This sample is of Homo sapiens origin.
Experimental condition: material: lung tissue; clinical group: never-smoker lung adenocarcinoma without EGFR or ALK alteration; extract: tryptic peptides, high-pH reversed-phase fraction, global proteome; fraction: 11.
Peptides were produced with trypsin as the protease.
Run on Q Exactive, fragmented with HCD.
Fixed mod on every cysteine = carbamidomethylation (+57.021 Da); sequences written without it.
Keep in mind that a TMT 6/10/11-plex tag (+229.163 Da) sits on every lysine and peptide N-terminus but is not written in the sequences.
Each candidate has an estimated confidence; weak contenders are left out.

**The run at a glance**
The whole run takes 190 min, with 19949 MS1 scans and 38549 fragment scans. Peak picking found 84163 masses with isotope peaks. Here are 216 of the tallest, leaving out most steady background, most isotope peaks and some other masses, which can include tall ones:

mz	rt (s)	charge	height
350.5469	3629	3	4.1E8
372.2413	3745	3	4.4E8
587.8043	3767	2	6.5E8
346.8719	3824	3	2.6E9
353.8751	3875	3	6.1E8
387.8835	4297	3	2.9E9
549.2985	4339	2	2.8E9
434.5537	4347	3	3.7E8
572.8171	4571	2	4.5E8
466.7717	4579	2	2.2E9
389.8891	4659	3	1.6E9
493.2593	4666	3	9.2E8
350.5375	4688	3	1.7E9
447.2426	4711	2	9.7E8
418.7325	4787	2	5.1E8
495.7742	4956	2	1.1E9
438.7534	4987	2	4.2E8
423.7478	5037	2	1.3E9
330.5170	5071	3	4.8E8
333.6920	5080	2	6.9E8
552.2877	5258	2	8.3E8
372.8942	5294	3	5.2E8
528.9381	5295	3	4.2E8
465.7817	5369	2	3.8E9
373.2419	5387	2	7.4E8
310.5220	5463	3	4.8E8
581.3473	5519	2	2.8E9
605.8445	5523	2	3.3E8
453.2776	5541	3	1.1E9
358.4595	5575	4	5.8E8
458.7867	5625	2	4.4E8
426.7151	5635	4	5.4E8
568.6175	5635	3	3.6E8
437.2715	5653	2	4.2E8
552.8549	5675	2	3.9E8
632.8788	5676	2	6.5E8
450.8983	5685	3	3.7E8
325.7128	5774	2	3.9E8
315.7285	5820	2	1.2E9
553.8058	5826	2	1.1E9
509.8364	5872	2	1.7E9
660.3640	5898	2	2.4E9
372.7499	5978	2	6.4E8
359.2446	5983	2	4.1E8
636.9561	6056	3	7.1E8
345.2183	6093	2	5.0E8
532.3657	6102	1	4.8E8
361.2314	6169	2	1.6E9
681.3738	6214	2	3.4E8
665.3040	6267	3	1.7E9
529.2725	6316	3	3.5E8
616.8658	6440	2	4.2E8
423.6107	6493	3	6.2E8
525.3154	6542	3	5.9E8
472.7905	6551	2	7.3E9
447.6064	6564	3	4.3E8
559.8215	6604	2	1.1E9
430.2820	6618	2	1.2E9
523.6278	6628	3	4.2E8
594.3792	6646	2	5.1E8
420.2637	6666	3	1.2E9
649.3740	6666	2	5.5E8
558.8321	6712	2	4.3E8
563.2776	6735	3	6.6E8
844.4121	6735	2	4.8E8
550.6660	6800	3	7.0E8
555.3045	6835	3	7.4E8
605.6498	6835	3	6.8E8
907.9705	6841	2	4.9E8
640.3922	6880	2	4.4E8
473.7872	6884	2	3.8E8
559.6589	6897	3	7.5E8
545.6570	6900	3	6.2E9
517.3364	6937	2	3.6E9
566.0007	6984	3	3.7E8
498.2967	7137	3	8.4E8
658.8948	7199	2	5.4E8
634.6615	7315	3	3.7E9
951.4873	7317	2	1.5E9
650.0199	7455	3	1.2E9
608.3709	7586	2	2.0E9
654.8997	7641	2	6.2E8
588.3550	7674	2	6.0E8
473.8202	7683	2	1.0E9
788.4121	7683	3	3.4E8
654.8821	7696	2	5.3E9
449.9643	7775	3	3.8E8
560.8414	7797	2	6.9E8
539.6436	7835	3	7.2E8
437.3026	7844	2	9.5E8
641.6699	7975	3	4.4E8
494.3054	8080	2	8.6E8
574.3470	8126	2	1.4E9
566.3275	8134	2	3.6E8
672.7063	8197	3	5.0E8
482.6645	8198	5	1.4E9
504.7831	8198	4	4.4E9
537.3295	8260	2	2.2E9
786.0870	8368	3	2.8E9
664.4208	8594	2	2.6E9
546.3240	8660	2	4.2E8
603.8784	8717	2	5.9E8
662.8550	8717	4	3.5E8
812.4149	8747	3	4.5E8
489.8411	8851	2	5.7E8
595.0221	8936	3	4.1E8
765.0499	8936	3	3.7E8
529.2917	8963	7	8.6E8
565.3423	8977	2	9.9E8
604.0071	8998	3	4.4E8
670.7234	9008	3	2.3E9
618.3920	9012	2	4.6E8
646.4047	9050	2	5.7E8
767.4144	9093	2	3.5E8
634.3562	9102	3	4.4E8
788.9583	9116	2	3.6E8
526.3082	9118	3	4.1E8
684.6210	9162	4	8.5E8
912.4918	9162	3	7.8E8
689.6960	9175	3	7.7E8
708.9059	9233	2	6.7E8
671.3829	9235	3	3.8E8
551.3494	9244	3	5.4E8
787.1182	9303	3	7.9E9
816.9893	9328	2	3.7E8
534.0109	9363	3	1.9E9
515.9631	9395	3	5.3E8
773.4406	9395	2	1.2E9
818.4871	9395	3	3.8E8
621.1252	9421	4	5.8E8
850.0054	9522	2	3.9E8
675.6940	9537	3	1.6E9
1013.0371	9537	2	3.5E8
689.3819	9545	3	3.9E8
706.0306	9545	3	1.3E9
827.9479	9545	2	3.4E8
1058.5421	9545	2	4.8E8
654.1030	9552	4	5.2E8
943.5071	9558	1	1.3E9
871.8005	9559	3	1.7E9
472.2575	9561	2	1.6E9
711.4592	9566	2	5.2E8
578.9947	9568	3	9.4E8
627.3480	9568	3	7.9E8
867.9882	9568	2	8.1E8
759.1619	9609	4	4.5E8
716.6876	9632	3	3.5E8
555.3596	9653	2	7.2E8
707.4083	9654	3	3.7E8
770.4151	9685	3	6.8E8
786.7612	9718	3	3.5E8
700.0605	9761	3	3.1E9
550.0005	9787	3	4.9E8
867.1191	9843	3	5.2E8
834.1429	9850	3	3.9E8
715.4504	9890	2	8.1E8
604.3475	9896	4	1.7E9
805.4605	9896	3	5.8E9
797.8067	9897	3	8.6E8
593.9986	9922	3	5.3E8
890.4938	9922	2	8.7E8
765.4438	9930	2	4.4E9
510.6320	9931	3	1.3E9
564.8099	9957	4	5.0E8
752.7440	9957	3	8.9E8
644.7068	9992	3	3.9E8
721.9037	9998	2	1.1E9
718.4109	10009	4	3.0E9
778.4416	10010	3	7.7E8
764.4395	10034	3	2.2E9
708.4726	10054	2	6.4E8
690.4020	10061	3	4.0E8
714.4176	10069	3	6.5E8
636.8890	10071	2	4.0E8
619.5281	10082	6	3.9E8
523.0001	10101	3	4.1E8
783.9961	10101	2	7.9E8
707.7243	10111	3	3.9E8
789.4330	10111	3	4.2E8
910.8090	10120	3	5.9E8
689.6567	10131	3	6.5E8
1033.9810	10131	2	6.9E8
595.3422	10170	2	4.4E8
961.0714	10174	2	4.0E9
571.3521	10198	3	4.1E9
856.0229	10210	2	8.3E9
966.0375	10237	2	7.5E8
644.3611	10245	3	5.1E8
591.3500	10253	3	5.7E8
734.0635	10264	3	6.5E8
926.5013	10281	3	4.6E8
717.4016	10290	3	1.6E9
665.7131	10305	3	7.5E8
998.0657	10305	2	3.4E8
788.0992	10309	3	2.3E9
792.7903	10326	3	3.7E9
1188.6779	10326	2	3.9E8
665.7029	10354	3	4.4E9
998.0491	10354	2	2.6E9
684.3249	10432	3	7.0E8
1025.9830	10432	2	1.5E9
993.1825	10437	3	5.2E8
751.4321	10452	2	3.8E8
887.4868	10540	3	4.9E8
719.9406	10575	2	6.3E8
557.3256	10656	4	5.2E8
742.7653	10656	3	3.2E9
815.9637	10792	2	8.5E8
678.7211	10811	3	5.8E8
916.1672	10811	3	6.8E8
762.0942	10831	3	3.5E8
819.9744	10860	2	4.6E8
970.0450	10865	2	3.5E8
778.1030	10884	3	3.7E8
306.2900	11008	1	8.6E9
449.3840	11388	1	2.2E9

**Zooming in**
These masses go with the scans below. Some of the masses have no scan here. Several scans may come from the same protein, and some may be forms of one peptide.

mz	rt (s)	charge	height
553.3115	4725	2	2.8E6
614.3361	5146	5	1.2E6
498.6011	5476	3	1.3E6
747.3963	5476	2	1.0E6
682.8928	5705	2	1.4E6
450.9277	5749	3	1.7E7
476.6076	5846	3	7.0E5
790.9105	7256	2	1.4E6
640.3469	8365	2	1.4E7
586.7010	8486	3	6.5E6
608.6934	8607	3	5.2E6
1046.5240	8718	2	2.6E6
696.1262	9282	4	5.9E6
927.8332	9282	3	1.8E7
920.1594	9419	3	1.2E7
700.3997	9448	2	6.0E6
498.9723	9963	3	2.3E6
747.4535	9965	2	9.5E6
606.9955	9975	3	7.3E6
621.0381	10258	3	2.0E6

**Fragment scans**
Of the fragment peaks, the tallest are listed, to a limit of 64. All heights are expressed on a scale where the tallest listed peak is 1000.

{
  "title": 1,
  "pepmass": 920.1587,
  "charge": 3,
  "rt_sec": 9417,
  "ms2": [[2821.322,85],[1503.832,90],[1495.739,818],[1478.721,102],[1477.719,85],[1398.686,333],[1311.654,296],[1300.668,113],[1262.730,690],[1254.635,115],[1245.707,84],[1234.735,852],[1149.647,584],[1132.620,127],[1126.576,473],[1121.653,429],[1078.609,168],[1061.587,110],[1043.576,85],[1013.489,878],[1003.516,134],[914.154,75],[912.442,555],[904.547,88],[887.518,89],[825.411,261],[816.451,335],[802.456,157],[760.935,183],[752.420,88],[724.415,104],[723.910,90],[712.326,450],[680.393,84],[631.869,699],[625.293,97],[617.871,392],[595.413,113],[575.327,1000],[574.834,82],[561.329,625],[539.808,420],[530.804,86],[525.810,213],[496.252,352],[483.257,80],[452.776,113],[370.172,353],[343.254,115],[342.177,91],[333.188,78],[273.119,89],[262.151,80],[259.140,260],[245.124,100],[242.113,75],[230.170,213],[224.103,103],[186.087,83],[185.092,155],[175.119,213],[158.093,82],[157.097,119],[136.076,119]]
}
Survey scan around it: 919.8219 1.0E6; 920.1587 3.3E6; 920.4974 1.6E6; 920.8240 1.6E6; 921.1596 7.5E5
Proposed sequence: LLRYESSALPSGQLTSLSEYASR picked at isotope +1 99%
Protein: Heat shock protein 75 kDa, mitochondrial (TRAP1, Q12931)
Peak identities: 136.076 [immonium Y], 157.097 [internal PS-CO], 158.093 [y1-NH3], 175.119 [y1], 185.092 [internal PS], 186.087 [internal GQ], 224.103 [internal PSG-H2O], 230.170 [intact tag], 242.113 [internal PSG], 245.124 [y2-NH3], 262.151 [y2], 273.119 [internal SGQ], 333.188 [y3], 343.254 [b1], 370.172 [internal PSGQ], 452.776 [b5++], 483.257 [internal PSGQL], 496.252 [y4], 530.804 [b7-H2O++], 539.808 [b7++], 575.327 [b8++], 595.413 [b3-NH3], 625.293 [y5], 631.869 [b9++], 680.393 [b10++], 712.326 [y6], 723.910 [b11++], 724.415 [b11++ isotope], 752.420 [b12++], 816.451 [b13++], 825.411 [y7], 887.518 [b5-NH3], 904.547 [b5], 912.442 [y8], 914.154 [precursor-NH3+++], 1013.489 [y9], 1061.587 [b7-NH3], 1078.609 [b7], 1121.653 [a8], 1126.576 [y10], 1132.620 [b8-NH3], 1149.647 [b8], 1234.735 [a9], 1245.707 [b9-NH3], 1254.635 [y11], 1262.730 [b9], 1311.654 [y12], 1398.686 [y13], 1477.719 [y14-H2O], 1478.721 [y14-NH3], 1495.739 [y14], 1503.832 [b12]

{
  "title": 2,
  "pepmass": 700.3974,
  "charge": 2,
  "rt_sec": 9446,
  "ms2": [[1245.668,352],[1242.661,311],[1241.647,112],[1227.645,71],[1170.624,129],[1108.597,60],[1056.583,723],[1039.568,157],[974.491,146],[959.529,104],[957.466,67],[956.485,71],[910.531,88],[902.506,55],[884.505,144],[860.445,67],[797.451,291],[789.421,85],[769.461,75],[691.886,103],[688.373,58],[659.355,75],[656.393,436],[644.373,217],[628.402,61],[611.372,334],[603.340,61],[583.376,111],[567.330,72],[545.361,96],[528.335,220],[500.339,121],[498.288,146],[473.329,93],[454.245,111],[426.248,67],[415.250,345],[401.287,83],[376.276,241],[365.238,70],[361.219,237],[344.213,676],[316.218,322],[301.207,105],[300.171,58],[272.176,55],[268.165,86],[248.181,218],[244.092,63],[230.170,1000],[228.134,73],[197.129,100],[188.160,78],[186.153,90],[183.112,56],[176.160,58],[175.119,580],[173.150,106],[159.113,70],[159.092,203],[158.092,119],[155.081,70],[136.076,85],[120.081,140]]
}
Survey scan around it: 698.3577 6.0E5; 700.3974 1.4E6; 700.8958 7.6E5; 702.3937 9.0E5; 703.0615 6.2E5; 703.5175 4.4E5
Proposed sequence: NPGLWLESVR 99%
Protein: Pre-mRNA-processing factor 6 (PRPF6, O94906)
Peak identities: 155.081 [internal PG], 158.092 [y1-NH3], 159.092 [immonium W], 175.119 [y1], 230.170 [intact tag], 268.165 [internal PGL], 272.176 [internal LW-CO], 300.171 [internal LW], 316.218 [a1], 344.213 [b1], 361.219 [y3], 454.245 [internal PGLW], 498.288 [b3], 567.330 [internal PGLWL], 583.376 [a4], 603.340 [y5], 611.372 [b4], 691.886 [precursor-NH3++], 769.461 [a5], 789.421 [y6], 797.451 [b5], 884.505 [y7-H2O], 902.506 [y7], 910.531 [b6], 959.529 [y8], 1039.568 [b7], 1056.583 [y9], 1108.597 [b8-H2O]

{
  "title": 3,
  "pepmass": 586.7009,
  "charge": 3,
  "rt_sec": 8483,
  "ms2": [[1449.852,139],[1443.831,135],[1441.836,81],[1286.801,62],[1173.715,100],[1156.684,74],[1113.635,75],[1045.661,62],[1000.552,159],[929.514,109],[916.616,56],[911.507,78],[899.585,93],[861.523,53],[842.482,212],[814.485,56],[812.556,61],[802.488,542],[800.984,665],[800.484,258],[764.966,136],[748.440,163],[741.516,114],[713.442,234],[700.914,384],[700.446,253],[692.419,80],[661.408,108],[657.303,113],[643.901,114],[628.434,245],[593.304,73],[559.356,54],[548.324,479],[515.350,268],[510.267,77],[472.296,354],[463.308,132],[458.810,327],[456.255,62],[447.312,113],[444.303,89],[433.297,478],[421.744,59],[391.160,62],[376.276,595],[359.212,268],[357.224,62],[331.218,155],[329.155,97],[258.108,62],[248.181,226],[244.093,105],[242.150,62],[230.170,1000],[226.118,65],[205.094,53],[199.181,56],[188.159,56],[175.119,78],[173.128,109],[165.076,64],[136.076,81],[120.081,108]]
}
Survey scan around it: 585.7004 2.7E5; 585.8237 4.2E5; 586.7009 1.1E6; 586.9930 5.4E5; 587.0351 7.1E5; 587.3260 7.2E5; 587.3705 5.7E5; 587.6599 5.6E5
Proposed sequence: ELLQESALIRK 99%
Protein: Heat shock protein 75 kDa, mitochondrial (TRAP1, Q12931)
Peak identities: 230.170 [intact tag], 331.218 [a1], 359.212 [b1], 376.276 [y1], 444.303 [a2], 458.810 [y6++], 472.296 [b2], 515.350 [y2-NH3], 628.434 [y3-NH3], 643.901 [y9++], 700.446 [y10++], 713.442 [b4], 741.516 [y4-NH3], 812.556 [y5-NH3], 814.485 [a5], 842.482 [b5], 899.585 [y6-NH3], 911.507 [b6-H2O], 916.616 [y6], 929.514 [b6], 1000.552 [b7], 1045.661 [y7], 1113.635 [b8], 1156.684 [y8-NH3], 1173.715 [y8], 1286.801 [y9]

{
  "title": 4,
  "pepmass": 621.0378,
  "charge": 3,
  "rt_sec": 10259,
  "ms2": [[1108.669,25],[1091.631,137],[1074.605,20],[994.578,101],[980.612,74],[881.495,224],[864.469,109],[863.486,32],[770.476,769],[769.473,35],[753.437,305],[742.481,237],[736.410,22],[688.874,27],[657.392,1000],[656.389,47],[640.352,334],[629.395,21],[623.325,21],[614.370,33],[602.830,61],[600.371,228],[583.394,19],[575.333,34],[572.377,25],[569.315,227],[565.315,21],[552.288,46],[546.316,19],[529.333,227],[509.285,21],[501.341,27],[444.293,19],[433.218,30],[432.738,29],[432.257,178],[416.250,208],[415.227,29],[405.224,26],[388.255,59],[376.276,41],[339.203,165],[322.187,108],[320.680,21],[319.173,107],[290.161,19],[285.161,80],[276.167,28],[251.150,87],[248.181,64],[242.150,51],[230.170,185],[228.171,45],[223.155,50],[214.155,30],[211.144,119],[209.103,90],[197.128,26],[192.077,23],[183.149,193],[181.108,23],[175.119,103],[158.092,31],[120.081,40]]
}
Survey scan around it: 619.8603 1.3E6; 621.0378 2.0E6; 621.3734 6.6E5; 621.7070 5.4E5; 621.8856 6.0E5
Proposed sequence: WLAGLPLQLAHLGSR 99%
Protein: Testis-expressed protein 10 (TEX10, Q9NXF1)
Peak identities: 158.092 [y1-NH3], 175.119 [y1], 181.108 [internal AH-CO], 183.149 [internal LP-CO], 209.103 [internal AH], 211.144 [internal LP], 214.155 [internal LQ-CO], 223.155 [internal HL-CO], 230.170 [intact tag], 242.150 [internal LQ], 251.150 [internal HL], 285.161 [y5++], 319.173 [y3], 320.680 [y6++], 322.187 [internal LAH], 339.203 [internal PLQ], 388.255 [a1], 415.227 [y4-NH3], 416.250 [b1], 432.257 [y4], 432.738 [y8-NH3++], 501.341 [a2], 529.333 [b2], 546.316 [y10++], 552.288 [y5-NH3], 569.315 [y5], 572.377 [a3], 600.371 [b3], 623.325 [y6-NH3], 629.395 [a4], 640.352 [y6], 657.392 [b4], 736.410 [y7-NH3], 742.481 [a5], 753.437 [y7], 770.476 [b5], 863.486 [y8-H2O], 864.469 [y8-NH3], 881.495 [y8], 980.612 [b7], 994.578 [y9], 1074.605 [y10-NH3], 1091.631 [y10], 1108.669 [b8]

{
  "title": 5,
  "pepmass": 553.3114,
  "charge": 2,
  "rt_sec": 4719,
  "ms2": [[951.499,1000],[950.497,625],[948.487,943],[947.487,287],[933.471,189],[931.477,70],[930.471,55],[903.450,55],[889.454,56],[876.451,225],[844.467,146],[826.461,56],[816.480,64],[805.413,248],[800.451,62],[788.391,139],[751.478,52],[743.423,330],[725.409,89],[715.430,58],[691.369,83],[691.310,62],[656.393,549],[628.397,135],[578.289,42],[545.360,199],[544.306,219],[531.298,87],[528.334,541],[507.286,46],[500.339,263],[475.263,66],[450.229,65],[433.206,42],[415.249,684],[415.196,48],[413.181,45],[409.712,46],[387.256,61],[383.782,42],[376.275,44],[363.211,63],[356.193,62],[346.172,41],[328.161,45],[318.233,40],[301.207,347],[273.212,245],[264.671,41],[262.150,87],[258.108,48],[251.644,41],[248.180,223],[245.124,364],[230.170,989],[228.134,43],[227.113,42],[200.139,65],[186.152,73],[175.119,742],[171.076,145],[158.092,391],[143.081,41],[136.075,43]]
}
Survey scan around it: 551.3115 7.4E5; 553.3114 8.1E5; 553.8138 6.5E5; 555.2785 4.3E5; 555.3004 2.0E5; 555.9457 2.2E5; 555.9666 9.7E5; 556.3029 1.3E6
Proposed sequence: ANLQSTSR 99%
Protein: DmX-like protein 1 (DMXL1, Q9Y485)
Peak identities: 158.092 [y1-NH3], 175.119 [y1], 200.139 [internal NL-CO], 228.134 [internal NL], 230.170 [intact tag], 245.124 [y2-NH3], 262.150 [y2], 273.212 [a1], 301.207 [b1], 346.172 [y3-NH3], 356.193 [internal NLQ], 387.256 [a2], 415.249 [b2], 433.206 [y4-NH3], 450.229 [y4], 500.339 [a3], 528.334 [b3], 544.306 [precursor-H2O++], 578.289 [y5], 628.397 [a4], 656.393 [b4], 691.369 [y6], 715.430 [a5], 725.409 [b5-H2O], 743.423 [b5], 788.391 [y7-NH3], 805.413 [y7], 816.480 [a6], 826.461 [b6-H2O], 844.467 [b6]

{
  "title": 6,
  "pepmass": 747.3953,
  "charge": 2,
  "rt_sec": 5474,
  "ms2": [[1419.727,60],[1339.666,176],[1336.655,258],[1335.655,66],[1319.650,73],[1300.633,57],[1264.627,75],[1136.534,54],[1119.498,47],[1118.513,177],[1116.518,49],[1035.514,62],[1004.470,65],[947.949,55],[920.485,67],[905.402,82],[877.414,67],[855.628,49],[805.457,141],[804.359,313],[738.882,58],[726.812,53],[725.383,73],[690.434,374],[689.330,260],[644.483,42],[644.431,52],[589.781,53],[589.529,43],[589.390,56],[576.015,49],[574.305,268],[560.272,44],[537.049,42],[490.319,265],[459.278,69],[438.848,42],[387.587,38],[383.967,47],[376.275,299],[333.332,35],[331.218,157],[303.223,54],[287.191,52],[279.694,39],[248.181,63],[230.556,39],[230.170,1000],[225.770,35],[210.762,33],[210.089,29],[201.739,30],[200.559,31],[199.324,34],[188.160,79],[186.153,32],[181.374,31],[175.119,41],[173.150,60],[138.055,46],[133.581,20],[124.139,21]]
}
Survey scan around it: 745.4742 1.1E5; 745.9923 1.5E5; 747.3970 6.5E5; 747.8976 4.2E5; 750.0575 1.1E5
Proposed sequence: TQDDDTVNK 99%
Protein: Inositol hexakisphosphate and diphosphoinositol-pentakisphosphate kinase 2 (PPIP5K2, O43314)
Peak identities: 230.170 [intact tag], 303.223 [a1], 331.218 [b1], 376.275 [y1], 459.278 [b2], 490.319 [y2], 574.305 [b3], 589.390 [y3], 689.330 [b4], 690.434 [y4], 738.882 [precursor-NH3++], 804.359 [b5], 805.457 [y5], 877.414 [a6], 905.402 [b6], 920.485 [y6], 1004.470 [b7], 1035.514 [y7], 1118.513 [b8]

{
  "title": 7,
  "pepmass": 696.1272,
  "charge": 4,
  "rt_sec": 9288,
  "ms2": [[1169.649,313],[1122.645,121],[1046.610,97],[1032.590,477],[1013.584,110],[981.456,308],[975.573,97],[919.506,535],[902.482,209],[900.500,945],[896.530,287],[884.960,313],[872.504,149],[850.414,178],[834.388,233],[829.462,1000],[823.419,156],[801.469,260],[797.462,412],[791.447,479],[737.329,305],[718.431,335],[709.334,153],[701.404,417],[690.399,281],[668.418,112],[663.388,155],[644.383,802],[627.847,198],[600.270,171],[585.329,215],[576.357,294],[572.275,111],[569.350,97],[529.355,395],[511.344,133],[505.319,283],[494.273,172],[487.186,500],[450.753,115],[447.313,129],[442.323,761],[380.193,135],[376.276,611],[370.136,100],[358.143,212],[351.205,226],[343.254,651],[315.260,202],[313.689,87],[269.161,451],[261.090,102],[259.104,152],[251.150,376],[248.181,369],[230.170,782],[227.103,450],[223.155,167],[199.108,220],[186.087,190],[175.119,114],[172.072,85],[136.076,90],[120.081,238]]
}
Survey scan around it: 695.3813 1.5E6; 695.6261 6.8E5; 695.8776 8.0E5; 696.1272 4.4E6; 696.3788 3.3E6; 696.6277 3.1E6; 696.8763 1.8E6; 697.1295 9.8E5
Proposed sequence: LVSDGQALPEMEIHLQTNAEK 99%
Protein: Heat shock protein 75 kDa, mitochondrial (TRAP1, Q12931)
Peak identities: 186.087 [internal GQ], 199.108 [internal PE-CO], 223.155 [internal IH-CO], 227.103 [internal PE], 230.170 [intact tag], 251.150 [internal IH], 261.090 [internal EM], 315.260 [a1], 343.254 [b1], 358.143 [internal PEM], 376.276 [y1], 380.193 [internal EIH], 442.323 [b2], 487.186 [internal PEME], 505.319 [y2], 511.344 [b3-H2O], 529.355 [b3], 576.357 [y3], 585.329 [y8++], 600.270 [internal PEMEI], 644.383 [b4], 690.399 [y4], 701.404 [b5], 737.329 [internal PEMEIH], 791.447 [y5], 801.469 [a6], 829.462 [b6], 872.504 [a7], 884.960 [y13++], 900.500 [b7], 902.482 [y6-NH3], 919.506 [y6], 1013.584 [b8], 1032.590 [y7], 1169.649 [y8]
Looks chimeric with: LPEVEVPQHL [z=2] - 269.161 [y2], 494.273 [y4], 569.350 [b3], 668.418 [b4], 797.462 [b5], 896.530 [b6]

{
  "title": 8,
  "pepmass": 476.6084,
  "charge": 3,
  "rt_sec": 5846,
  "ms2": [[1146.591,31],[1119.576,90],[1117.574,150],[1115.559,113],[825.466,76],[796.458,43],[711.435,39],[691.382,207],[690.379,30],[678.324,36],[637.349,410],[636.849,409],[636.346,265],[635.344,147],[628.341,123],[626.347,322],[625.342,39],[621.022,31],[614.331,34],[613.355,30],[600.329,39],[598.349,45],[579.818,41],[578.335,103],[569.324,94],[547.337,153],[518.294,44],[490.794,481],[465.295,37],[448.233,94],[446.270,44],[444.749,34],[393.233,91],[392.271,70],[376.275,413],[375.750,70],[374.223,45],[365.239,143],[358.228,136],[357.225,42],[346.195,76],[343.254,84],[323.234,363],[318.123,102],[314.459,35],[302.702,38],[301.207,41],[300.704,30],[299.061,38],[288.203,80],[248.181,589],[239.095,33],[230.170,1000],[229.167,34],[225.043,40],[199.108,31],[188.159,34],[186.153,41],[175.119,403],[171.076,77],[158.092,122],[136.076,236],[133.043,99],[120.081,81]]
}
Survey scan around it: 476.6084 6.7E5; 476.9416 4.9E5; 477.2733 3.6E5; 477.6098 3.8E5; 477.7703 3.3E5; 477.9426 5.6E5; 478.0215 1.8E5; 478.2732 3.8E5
Proposed sequence: YKTELCR 98%
Protein: mRNA decay activator protein ZFP36L2 (ZFP36L2, P47974) (or a close relative)
Peak identities: 133.043 [immonium C(cam)], 136.076 [immonium Y], 158.092 [y1-NH3], 175.119 [y1], 230.170 [intact tag], 318.123 [y2-NH3], 365.239 [a1], 375.750 [b2++], 393.233 [b1], 448.233 [y3], 490.794 [b4++], 518.294 [y6++], 547.337 [b5++], 678.324 [y5]

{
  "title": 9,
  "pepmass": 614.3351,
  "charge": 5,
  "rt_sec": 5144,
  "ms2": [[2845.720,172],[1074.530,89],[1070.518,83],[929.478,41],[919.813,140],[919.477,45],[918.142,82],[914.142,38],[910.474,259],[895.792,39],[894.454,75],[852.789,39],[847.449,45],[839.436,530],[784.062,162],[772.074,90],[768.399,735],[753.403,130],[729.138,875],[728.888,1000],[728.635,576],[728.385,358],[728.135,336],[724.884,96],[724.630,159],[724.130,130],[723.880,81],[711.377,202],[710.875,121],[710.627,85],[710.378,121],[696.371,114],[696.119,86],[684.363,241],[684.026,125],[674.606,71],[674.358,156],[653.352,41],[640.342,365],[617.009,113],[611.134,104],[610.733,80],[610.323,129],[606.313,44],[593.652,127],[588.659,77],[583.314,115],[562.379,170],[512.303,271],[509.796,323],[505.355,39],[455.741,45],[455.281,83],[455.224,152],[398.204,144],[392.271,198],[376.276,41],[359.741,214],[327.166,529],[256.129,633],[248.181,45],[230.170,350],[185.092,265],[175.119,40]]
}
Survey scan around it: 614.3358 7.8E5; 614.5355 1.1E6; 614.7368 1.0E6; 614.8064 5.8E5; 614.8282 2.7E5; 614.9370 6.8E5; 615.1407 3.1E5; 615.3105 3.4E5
Proposed sequence: unidentified

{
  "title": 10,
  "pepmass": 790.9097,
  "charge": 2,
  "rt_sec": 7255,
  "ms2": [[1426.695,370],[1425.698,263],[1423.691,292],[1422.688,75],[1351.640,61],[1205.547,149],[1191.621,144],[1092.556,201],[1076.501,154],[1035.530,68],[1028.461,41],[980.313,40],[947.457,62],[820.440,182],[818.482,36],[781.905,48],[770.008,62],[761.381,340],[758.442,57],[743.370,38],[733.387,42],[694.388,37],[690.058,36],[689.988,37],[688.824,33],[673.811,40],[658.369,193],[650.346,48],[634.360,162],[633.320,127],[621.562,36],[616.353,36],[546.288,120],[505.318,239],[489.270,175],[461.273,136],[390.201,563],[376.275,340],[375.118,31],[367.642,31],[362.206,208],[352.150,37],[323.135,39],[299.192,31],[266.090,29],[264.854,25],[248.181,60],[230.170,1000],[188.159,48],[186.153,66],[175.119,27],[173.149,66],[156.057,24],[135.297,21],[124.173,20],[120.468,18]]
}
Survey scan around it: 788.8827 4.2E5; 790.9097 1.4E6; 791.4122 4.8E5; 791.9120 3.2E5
Proposed sequence: CVGSQWEEK 99%
Protein: Adhesion G protein-coupled receptor F5 (ADGRF5, Q8IZF2)
Peak identities: 230.170 [intact tag], 362.206 [a1], 376.275 [y1], 390.201 [b1], 461.273 [a2], 489.270 [b2], 505.318 [y2], 546.288 [b3], 616.353 [y3-H2O], 633.320 [b4], 634.360 [y3], 733.387 [a5], 743.370 [b5-H2O], 761.381 [b5], 781.905 [precursor-H2O++], 820.440 [y4], 947.457 [b6], 1035.530 [y6], 1076.501 [b7], 1092.556 [y7], 1191.621 [y8], 1205.547 [b8]

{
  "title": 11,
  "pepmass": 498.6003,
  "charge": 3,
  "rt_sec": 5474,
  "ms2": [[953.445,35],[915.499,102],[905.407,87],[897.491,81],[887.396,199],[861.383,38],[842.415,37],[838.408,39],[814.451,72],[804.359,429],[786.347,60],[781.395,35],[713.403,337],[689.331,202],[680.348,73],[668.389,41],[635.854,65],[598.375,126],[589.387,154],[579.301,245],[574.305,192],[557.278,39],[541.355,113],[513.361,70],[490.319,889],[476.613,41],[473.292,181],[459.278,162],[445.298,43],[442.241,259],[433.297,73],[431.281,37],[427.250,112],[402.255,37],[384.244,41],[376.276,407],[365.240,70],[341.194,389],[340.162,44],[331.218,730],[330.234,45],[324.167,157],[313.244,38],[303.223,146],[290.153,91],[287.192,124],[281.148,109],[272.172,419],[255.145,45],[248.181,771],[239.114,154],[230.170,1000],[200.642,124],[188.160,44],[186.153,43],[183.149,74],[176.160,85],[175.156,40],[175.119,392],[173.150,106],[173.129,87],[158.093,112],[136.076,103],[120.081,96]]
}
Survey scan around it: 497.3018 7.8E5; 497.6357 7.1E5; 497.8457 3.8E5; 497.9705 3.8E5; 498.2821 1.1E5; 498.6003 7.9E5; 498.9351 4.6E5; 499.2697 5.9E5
The same neutral mass as scan 6, at another charge and at about the same time. The peaks in common include scan 6's b2, b3, b4, b5, b6, y1, y2 and y3.
Proposed sequence: TQDDDTVNK 99%
Protein: Inositol hexakisphosphate and diphosphoinositol-pentakisphosphate kinase 2 (PPIP5K2, O43314)
Peak identities: 230.170 [intact tag], 303.223 [a1], 331.218 [b1], 376.276 [y1], 431.281 [a2], 459.278 [b2], 473.292 [y2-NH3], 490.319 [y2], 557.278 [b3-NH3], 574.305 [b3], 589.387 [y3], 689.331 [b4], 786.347 [b5-H2O], 804.359 [b5], 887.396 [b6-H2O], 905.407 [b6]

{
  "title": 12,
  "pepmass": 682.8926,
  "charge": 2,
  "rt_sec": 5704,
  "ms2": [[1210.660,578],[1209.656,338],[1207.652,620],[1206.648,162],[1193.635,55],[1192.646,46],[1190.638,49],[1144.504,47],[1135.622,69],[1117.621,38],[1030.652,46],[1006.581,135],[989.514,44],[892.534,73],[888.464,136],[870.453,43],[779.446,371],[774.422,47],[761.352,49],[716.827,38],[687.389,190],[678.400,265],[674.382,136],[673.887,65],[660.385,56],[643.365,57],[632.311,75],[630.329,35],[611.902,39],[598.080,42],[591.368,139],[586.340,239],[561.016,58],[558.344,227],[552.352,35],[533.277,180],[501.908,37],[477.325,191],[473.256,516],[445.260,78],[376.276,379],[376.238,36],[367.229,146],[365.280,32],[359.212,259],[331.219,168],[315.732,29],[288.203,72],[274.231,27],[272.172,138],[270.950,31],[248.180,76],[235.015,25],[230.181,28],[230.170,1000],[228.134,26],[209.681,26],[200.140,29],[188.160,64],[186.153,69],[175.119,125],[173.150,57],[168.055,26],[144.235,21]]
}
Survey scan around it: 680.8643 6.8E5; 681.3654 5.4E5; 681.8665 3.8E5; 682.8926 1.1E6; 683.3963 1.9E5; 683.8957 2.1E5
Proposed sequence: ENITSNTK 99%
Protein: DmX-like protein 1 (DMXL1, Q9Y485)
Peak identities: 200.140 [internal NI-CO], 228.134 [internal NI], 230.170 [intact tag], 331.219 [a1], 359.212 [b1], 376.276 [y1], 445.260 [a2], 473.256 [b2], 477.325 [y2], 558.344 [a3], 586.340 [b3], 591.368 [y3], 660.385 [y4-H2O], 673.887 [precursor-H2O++], 674.382 [precursor-NH3++], 678.400 [y4], 687.389 [b4], 774.422 [b5], 779.446 [y5], 870.453 [b6-H2O], 888.464 [b6], 892.534 [y6], 989.514 [b7], 1006.581 [y7]

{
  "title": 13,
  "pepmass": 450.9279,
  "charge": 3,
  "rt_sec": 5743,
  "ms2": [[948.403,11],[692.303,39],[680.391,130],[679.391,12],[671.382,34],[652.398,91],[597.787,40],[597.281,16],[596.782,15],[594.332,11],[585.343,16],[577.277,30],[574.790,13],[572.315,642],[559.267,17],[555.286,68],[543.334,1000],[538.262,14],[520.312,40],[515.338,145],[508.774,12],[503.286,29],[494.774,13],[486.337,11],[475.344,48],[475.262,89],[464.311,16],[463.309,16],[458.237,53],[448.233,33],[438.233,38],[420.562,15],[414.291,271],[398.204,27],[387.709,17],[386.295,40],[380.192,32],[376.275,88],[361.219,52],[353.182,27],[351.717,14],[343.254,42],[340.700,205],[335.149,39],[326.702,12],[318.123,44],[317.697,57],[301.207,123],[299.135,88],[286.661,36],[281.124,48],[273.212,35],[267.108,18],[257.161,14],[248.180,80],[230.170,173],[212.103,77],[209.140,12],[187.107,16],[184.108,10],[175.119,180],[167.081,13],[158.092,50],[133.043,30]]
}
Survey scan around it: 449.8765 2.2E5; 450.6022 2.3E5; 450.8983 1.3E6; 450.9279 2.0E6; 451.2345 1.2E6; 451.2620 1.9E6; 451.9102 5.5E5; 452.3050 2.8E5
Proposed sequence: ALEHVPNSVR 99%
Protein: Pre-mRNA-processing factor 6 (PRPF6, O94906)
Peak identities: 158.092 [y1-NH3], 175.119 [y1], 184.108 [internal PN-CO], 187.107 [internal SV], 212.103 [internal PN], 230.170 [intact tag], 257.161 [y2-NH3], 267.108 [internal EH], 273.212 [a1], 281.124 [internal PNS-H2O], 286.661 [y5++], 299.135 [internal PNS], 301.207 [b1], 340.700 [b4++], 361.219 [y3], 380.192 [internal LEH], 386.295 [a2], 398.204 [internal VPNS], 414.291 [b2], 448.233 [internal HVPN], 458.237 [y4-NH3], 475.262 [y4], 515.338 [a3], 543.334 [b3], 555.286 [y5-NH3], 572.315 [y5], 652.398 [a4], 671.382 [y6], 680.391 [b4]

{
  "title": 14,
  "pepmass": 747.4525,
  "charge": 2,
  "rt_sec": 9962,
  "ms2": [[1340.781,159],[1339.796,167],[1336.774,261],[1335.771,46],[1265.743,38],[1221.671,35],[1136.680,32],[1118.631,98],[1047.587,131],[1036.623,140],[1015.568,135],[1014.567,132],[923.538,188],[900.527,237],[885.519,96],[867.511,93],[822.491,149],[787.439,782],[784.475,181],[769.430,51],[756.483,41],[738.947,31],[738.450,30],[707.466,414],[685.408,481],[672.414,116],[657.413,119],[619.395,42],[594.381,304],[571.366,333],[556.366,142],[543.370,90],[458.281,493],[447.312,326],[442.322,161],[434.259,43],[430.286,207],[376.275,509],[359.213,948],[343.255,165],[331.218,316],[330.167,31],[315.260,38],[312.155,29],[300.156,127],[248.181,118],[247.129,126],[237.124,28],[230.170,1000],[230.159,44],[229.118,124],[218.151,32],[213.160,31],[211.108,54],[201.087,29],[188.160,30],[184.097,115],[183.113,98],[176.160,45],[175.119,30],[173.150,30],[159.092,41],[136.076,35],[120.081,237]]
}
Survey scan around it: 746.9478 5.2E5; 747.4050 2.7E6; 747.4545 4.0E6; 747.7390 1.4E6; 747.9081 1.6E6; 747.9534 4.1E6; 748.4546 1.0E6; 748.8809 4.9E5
Proposed sequence: EVLTDIFAK 99%
Protein: Mediator of RNA polymerase II transcription subunit 24 (MED24, O75448)
Peak identities: 120.081 [immonium F], 213.160 [internal VL], 229.118 [internal DI], 230.170 [intact tag], 312.155 [internal LTD-H2O], 330.167 [internal LTD], 331.218 [a1], 359.213 [b1], 376.275 [y1], 430.286 [a2], 447.312 [y2], 458.281 [b2], 543.370 [a3], 571.366 [b3], 594.381 [y3], 672.414 [b4], 707.466 [y4], 738.450 [precursor-H2O++], 738.947 [precursor-H2O++ isotope], 769.430 [b5-H2O], 787.439 [b5], 822.491 [y5], 900.527 [b6], 923.538 [y6], 1036.623 [y7], 1047.587 [b7], 1118.631 [b8]

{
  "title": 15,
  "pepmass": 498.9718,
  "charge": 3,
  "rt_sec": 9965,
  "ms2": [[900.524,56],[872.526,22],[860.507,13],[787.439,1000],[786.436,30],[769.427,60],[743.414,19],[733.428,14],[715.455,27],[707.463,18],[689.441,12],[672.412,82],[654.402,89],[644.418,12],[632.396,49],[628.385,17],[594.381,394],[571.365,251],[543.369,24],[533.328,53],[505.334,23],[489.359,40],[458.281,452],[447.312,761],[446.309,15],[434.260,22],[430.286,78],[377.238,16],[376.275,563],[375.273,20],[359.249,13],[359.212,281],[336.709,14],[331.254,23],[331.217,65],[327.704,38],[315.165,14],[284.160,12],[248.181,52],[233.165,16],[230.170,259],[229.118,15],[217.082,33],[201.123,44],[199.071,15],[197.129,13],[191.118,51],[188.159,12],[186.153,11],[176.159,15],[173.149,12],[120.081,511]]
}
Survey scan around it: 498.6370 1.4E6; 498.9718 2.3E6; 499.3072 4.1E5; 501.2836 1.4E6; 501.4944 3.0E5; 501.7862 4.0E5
Proposed sequence: EVLTDIFAK picked at isotope +1 99%
Protein: Mediator of RNA polymerase II transcription subunit 24 (MED24, O75448)
Peak identities: 120.081 [immonium F], 199.071 [internal TD-H2O], 201.123 [internal DI-CO], 217.082 [internal TD], 229.118 [internal DI], 230.170 [intact tag], 331.217 [a1], 359.212 [b1], 359.249 [y1-NH3], 376.275 [y1], 430.286 [a2], 447.312 [y2], 458.281 [b2], 543.369 [a3], 571.365 [b3], 594.381 [y3], 644.418 [a4], 654.402 [b4-H2O], 672.412 [b4], 707.463 [y4], 769.427 [b5-H2O], 787.439 [b5], 872.526 [a6], 900.524 [b6]

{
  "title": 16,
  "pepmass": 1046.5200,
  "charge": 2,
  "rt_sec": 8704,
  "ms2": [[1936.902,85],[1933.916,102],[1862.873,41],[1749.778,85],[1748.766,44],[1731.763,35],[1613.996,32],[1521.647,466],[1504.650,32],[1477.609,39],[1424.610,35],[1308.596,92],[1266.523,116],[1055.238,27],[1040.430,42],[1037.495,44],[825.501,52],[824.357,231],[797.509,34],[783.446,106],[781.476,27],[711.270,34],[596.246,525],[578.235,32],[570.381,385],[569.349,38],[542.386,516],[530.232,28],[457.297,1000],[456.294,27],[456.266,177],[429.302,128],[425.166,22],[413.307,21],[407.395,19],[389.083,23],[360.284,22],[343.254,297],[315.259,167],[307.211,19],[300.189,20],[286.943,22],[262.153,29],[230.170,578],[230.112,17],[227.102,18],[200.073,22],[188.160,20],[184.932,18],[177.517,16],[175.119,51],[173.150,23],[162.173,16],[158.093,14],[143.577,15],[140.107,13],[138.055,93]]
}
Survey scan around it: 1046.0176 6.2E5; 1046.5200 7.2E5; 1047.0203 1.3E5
Proposed sequence: INIPGTPETDIDSSCSR picked at isotope +1 99%
Protein: Adhesion G protein-coupled receptor F5 (ADGRF5, Q8IZF2)
Peak identities: 158.093 [y1-NH3], 175.119 [y1], 227.102 [internal PE], 230.170 [intact tag], 262.153 [y2], 315.259 [a1], 343.254 [b1], 429.302 [a2], 457.297 [b2], 542.386 [a3], 570.381 [b3], 578.235 [y5-H2O], 596.246 [y5], 711.270 [y6], 797.509 [a6], 824.357 [y7], 825.501 [b6], 1037.495 [precursor-NH3++], 1040.430 [y9], 1266.523 [y11], 1521.647 [y14], 1731.763 [y16-NH3], 1748.766 [y16], 1749.778 [y16 isotope]

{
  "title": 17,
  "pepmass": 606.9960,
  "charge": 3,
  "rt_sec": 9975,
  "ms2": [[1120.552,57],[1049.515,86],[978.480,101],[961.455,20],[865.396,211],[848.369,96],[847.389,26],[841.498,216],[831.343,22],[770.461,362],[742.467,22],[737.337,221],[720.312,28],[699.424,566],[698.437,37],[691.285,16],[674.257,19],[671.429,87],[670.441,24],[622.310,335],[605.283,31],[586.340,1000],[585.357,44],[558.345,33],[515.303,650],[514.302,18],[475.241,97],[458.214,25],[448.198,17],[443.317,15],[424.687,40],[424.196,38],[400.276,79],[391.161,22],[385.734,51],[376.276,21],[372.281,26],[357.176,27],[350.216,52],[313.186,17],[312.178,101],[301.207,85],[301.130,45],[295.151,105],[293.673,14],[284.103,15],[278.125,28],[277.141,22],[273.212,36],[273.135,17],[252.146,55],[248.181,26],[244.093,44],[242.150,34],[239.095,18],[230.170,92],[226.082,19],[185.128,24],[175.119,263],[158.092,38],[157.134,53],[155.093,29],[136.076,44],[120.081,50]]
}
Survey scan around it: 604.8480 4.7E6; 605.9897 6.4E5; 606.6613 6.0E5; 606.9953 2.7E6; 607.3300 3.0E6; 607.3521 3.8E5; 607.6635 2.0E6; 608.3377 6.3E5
Proposed sequence: AVDALAALQDFYHR 99%
Protein: ATP-dependent RNA helicase DHX58 (DHX58, Q96C10)
Peak identities: 120.081 [immonium F], 136.076 [immonium Y], 157.134 [internal AL-CO], 158.092 [y1-NH3], 175.119 [y1], 185.128 [internal AL], 230.170 [intact tag], 242.150 [internal LQ], 244.093 [internal QD], 273.135 [internal YH-CO], 273.212 [a1], 295.151 [y2-NH3], 301.130 [internal YH], 301.207 [b1], 312.178 [y2], 313.186 [internal ALQ], 357.176 [internal LQD], 372.281 [a2], 391.161 [internal QDF], 400.276 [b2], 424.196 [y6-H2O++], 424.687 [y6-NH3++], 448.198 [internal FYH], 458.214 [y3-NH3], 475.241 [y3], 515.303 [b3], 558.345 [a4], 586.340 [b4], 605.283 [y4-NH3], 622.310 [y4], 671.429 [a5], 699.424 [b5], 720.312 [y5-NH3], 737.337 [y5], 742.467 [a6], 770.461 [b6], 841.498 [b7], 847.389 [y6-H2O], 848.369 [y6-NH3], 865.396 [y6], 961.455 [y7-NH3], 978.480 [y7], 1049.515 [y8], 1120.552 [y9]

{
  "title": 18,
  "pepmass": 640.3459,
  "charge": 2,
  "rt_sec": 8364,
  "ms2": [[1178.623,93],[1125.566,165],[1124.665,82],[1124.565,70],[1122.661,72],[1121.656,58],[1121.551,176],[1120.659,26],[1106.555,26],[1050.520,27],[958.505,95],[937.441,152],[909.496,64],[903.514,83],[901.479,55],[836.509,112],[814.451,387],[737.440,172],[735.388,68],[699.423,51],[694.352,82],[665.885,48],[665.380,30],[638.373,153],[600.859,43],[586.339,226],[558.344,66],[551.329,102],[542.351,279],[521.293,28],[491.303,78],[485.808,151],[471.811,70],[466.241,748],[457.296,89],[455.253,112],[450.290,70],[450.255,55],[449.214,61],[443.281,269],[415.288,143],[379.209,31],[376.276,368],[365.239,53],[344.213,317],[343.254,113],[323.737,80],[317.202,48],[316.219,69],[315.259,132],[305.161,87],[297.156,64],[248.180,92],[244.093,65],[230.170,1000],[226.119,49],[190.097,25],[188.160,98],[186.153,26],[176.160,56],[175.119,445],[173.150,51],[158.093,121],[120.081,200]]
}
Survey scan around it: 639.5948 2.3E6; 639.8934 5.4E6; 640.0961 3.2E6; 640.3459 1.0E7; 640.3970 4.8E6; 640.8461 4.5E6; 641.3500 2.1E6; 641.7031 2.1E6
Proposed sequence: INELDSGFR 99%
Protein: Translin (TSN, Q15631)
Peak identities: 120.081 [immonium F], 158.093 [y1-NH3], 175.119 [y1], 230.170 [intact tag], 305.161 [y2-NH3], 315.259 [a1], 343.254 [b1], 379.209 [y3], 449.214 [y4-NH3], 457.296 [b2], 466.241 [y4], 558.344 [a3], 586.339 [b3], 694.352 [y6], 699.423 [b4], 814.451 [b5], 901.479 [b6], 937.441 [y8], 958.505 [b7]

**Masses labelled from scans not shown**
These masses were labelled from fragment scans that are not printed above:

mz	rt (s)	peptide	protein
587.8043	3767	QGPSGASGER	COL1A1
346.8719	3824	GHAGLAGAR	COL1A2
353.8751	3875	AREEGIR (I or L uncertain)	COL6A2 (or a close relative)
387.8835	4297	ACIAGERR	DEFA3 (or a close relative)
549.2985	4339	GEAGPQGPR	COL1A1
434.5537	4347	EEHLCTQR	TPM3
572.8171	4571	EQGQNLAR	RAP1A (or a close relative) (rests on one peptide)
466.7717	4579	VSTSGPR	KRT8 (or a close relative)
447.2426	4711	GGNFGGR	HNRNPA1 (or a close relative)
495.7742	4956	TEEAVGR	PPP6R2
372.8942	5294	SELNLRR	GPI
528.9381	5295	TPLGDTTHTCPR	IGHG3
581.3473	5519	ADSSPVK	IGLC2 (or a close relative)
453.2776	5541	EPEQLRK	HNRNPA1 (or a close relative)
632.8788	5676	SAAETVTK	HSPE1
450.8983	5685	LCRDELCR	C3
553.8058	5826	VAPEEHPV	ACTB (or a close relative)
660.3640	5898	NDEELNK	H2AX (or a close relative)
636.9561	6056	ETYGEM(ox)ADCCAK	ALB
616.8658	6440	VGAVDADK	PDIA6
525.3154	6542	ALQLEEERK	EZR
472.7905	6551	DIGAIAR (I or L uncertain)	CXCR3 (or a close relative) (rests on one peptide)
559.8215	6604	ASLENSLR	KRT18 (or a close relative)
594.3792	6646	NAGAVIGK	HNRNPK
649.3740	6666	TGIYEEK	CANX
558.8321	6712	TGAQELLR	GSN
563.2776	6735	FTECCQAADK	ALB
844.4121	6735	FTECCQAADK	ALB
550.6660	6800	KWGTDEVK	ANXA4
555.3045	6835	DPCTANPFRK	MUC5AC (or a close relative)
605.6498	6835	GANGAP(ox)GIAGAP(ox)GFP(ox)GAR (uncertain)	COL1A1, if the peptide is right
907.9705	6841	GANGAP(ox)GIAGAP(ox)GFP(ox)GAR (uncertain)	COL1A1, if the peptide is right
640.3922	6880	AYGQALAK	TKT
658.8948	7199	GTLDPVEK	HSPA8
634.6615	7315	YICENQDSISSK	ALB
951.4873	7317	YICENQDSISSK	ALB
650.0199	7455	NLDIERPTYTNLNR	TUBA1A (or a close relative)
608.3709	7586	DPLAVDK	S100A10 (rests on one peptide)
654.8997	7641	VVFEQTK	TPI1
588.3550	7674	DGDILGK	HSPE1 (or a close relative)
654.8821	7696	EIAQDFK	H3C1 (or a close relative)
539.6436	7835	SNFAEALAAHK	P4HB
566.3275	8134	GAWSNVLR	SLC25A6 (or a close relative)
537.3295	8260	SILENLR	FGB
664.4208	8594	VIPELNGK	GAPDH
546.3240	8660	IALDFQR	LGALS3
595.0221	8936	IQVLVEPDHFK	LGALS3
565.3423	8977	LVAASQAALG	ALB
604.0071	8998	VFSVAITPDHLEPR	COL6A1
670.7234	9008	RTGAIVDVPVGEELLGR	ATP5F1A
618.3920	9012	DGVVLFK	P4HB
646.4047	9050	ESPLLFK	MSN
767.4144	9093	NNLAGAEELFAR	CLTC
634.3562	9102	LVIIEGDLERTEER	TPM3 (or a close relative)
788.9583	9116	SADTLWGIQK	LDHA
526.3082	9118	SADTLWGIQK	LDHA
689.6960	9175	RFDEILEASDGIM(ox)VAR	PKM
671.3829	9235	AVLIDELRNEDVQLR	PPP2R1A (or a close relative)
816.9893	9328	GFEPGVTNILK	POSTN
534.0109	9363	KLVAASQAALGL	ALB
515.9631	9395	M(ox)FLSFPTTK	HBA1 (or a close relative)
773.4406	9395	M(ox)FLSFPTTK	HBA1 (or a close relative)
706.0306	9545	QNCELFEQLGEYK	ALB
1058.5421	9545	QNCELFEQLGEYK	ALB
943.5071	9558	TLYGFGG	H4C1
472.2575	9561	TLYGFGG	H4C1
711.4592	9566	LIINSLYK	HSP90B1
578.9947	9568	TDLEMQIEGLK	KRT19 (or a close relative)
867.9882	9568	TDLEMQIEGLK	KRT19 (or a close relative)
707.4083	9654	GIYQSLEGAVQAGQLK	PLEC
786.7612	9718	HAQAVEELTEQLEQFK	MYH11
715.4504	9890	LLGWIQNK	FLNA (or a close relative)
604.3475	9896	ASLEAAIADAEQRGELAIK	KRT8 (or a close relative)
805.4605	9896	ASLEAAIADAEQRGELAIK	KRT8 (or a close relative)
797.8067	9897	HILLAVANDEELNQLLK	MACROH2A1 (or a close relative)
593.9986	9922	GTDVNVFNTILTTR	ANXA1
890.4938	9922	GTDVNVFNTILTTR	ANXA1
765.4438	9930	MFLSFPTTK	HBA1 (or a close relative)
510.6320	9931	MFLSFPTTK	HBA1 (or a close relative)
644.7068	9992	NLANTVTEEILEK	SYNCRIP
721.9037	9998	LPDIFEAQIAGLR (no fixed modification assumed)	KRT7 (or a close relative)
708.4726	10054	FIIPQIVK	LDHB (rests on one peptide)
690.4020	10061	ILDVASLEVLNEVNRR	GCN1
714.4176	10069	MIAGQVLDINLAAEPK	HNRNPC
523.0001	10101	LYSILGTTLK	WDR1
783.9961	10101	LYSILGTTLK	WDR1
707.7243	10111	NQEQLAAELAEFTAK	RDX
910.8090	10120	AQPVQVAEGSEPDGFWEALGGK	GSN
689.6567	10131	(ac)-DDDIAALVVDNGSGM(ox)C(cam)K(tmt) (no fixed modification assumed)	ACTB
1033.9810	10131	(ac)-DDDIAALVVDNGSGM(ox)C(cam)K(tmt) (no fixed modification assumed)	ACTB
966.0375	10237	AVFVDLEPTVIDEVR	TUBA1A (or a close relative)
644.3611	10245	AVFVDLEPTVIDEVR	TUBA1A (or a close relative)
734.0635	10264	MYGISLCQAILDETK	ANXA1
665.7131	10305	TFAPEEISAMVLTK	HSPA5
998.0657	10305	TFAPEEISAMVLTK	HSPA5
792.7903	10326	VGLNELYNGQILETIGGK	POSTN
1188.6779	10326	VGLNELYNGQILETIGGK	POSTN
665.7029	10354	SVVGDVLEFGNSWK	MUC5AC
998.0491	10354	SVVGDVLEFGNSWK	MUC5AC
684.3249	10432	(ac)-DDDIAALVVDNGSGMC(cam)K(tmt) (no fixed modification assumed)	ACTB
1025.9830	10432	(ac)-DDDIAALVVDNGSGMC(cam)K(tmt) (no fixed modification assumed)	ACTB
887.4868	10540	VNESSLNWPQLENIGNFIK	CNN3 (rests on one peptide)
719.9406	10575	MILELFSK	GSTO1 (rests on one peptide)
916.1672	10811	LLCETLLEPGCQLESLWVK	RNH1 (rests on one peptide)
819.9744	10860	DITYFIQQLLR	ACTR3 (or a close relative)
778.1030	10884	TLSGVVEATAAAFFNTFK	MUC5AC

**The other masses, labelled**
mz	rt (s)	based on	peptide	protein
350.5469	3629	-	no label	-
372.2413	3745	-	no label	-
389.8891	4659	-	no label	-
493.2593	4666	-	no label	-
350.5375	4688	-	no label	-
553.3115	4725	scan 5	ANLQSTSR	DMXL1
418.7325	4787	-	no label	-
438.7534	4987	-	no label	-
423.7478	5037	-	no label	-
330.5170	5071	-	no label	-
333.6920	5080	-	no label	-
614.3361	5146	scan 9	no label	-
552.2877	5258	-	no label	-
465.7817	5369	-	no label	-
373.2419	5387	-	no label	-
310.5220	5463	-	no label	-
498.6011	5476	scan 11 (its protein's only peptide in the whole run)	TQDDDTVNK	PPIP5K2 (rests on one peptide)
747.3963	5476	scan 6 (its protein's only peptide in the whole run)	TQDDDTVNK	PPIP5K2 (rests on one peptide)
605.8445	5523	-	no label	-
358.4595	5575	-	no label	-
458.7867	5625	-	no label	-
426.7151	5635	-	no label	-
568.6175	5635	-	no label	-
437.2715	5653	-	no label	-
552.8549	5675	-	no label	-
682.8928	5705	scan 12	ENITSNTK	DMXL1
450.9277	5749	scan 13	ALEHVPNSVR	PRPF6
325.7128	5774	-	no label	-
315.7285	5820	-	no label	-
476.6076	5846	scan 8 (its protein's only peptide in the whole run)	YKTELCR	ZFP36L2 (or a close relative) (rests on one peptide)
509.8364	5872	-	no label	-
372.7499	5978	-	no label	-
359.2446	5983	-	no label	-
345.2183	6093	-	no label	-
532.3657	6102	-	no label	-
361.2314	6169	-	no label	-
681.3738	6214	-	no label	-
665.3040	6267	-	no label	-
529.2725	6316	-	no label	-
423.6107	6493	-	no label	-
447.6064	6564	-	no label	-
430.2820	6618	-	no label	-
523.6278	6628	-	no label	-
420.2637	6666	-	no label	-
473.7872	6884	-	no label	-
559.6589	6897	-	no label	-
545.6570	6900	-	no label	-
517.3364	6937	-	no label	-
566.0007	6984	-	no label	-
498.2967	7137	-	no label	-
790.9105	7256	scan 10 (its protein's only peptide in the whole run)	CVGSQWEEK	ADGRF5 (rests on one peptide)
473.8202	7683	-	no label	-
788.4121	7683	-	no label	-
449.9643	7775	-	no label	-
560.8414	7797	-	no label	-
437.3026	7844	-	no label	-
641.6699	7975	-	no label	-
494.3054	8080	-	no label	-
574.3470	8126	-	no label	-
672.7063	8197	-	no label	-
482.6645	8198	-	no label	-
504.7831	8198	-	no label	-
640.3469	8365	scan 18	INELDSGFR	TSN
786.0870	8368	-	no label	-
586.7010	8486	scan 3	ELLQESALIRK	TRAP1
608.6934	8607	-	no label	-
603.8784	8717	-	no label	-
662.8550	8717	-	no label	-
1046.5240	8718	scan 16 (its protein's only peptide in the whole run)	INIPGTPETDIDSSCSR picked at isotope +1	ADGRF5 (rests on one peptide)
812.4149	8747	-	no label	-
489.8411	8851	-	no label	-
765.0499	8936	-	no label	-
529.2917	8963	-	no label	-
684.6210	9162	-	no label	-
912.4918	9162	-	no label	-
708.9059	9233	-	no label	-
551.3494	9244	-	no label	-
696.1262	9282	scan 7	LVSDGQALPEMEIHLQTNAEK	TRAP1
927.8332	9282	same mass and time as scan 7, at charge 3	LVSDGQALPEMEIHLQTNAEK	TRAP1
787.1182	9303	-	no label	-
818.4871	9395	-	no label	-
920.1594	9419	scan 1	LLRYESSALPSGQLTSLSEYASR picked at isotope +1	TRAP1
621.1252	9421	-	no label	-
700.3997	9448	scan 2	NPGLWLESVR	PRPF6
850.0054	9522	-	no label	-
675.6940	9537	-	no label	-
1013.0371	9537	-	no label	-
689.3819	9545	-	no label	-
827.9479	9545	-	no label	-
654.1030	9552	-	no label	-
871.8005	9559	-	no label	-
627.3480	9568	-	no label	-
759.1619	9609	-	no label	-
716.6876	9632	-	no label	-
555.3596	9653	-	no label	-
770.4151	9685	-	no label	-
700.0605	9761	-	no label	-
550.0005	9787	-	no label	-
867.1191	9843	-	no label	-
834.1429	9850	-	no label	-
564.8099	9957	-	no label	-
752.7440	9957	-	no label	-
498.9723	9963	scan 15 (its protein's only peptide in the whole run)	EVLTDIFAK picked at isotope +1	MED24 (rests on one peptide)
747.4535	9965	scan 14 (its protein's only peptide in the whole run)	EVLTDIFAK	MED24 (rests on one peptide)
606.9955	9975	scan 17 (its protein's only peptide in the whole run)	AVDALAALQDFYHR	DHX58 (rests on one peptide)
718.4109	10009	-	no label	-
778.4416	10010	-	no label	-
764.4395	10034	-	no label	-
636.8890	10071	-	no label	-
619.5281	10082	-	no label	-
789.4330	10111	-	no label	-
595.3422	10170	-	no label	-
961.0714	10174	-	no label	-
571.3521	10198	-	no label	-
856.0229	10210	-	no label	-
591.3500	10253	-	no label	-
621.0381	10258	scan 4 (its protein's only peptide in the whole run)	WLAGLPLQLAHLGSR	TEX10 (rests on one peptide)
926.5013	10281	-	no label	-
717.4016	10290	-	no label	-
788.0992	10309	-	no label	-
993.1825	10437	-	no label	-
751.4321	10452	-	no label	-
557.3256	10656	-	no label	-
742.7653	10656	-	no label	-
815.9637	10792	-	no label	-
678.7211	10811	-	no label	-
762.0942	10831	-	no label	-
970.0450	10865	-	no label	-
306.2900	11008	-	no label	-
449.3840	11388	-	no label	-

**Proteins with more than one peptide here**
- Scans 1, 3 and 7: 3 peptides of Heat shock protein 75 kDa, mitochondrial (TRAP1, Q12931). These scans cover residues 131-151, 403-413 and 467-489 of its 704 residues.
- Scans 2 and 13: 2 peptides of Pre-mRNA-processing factor 6 (PRPF6, O94906). These scans cover residues 396-405 and 776-785 of its 941 residues.
- Scans 5 and 12: 2 peptides of DmX-like protein 1 (DMXL1, Q9Y485). These scans cover residues 935-942 and 1130-1137 of its 3027 residues.
- Scans 10 and 16: 2 peptides of Adhesion G protein-coupled receptor F5 (ADGRF5, Q8IZF2). These scans cover residues 410-426 and 708-716 of its 1346 residues.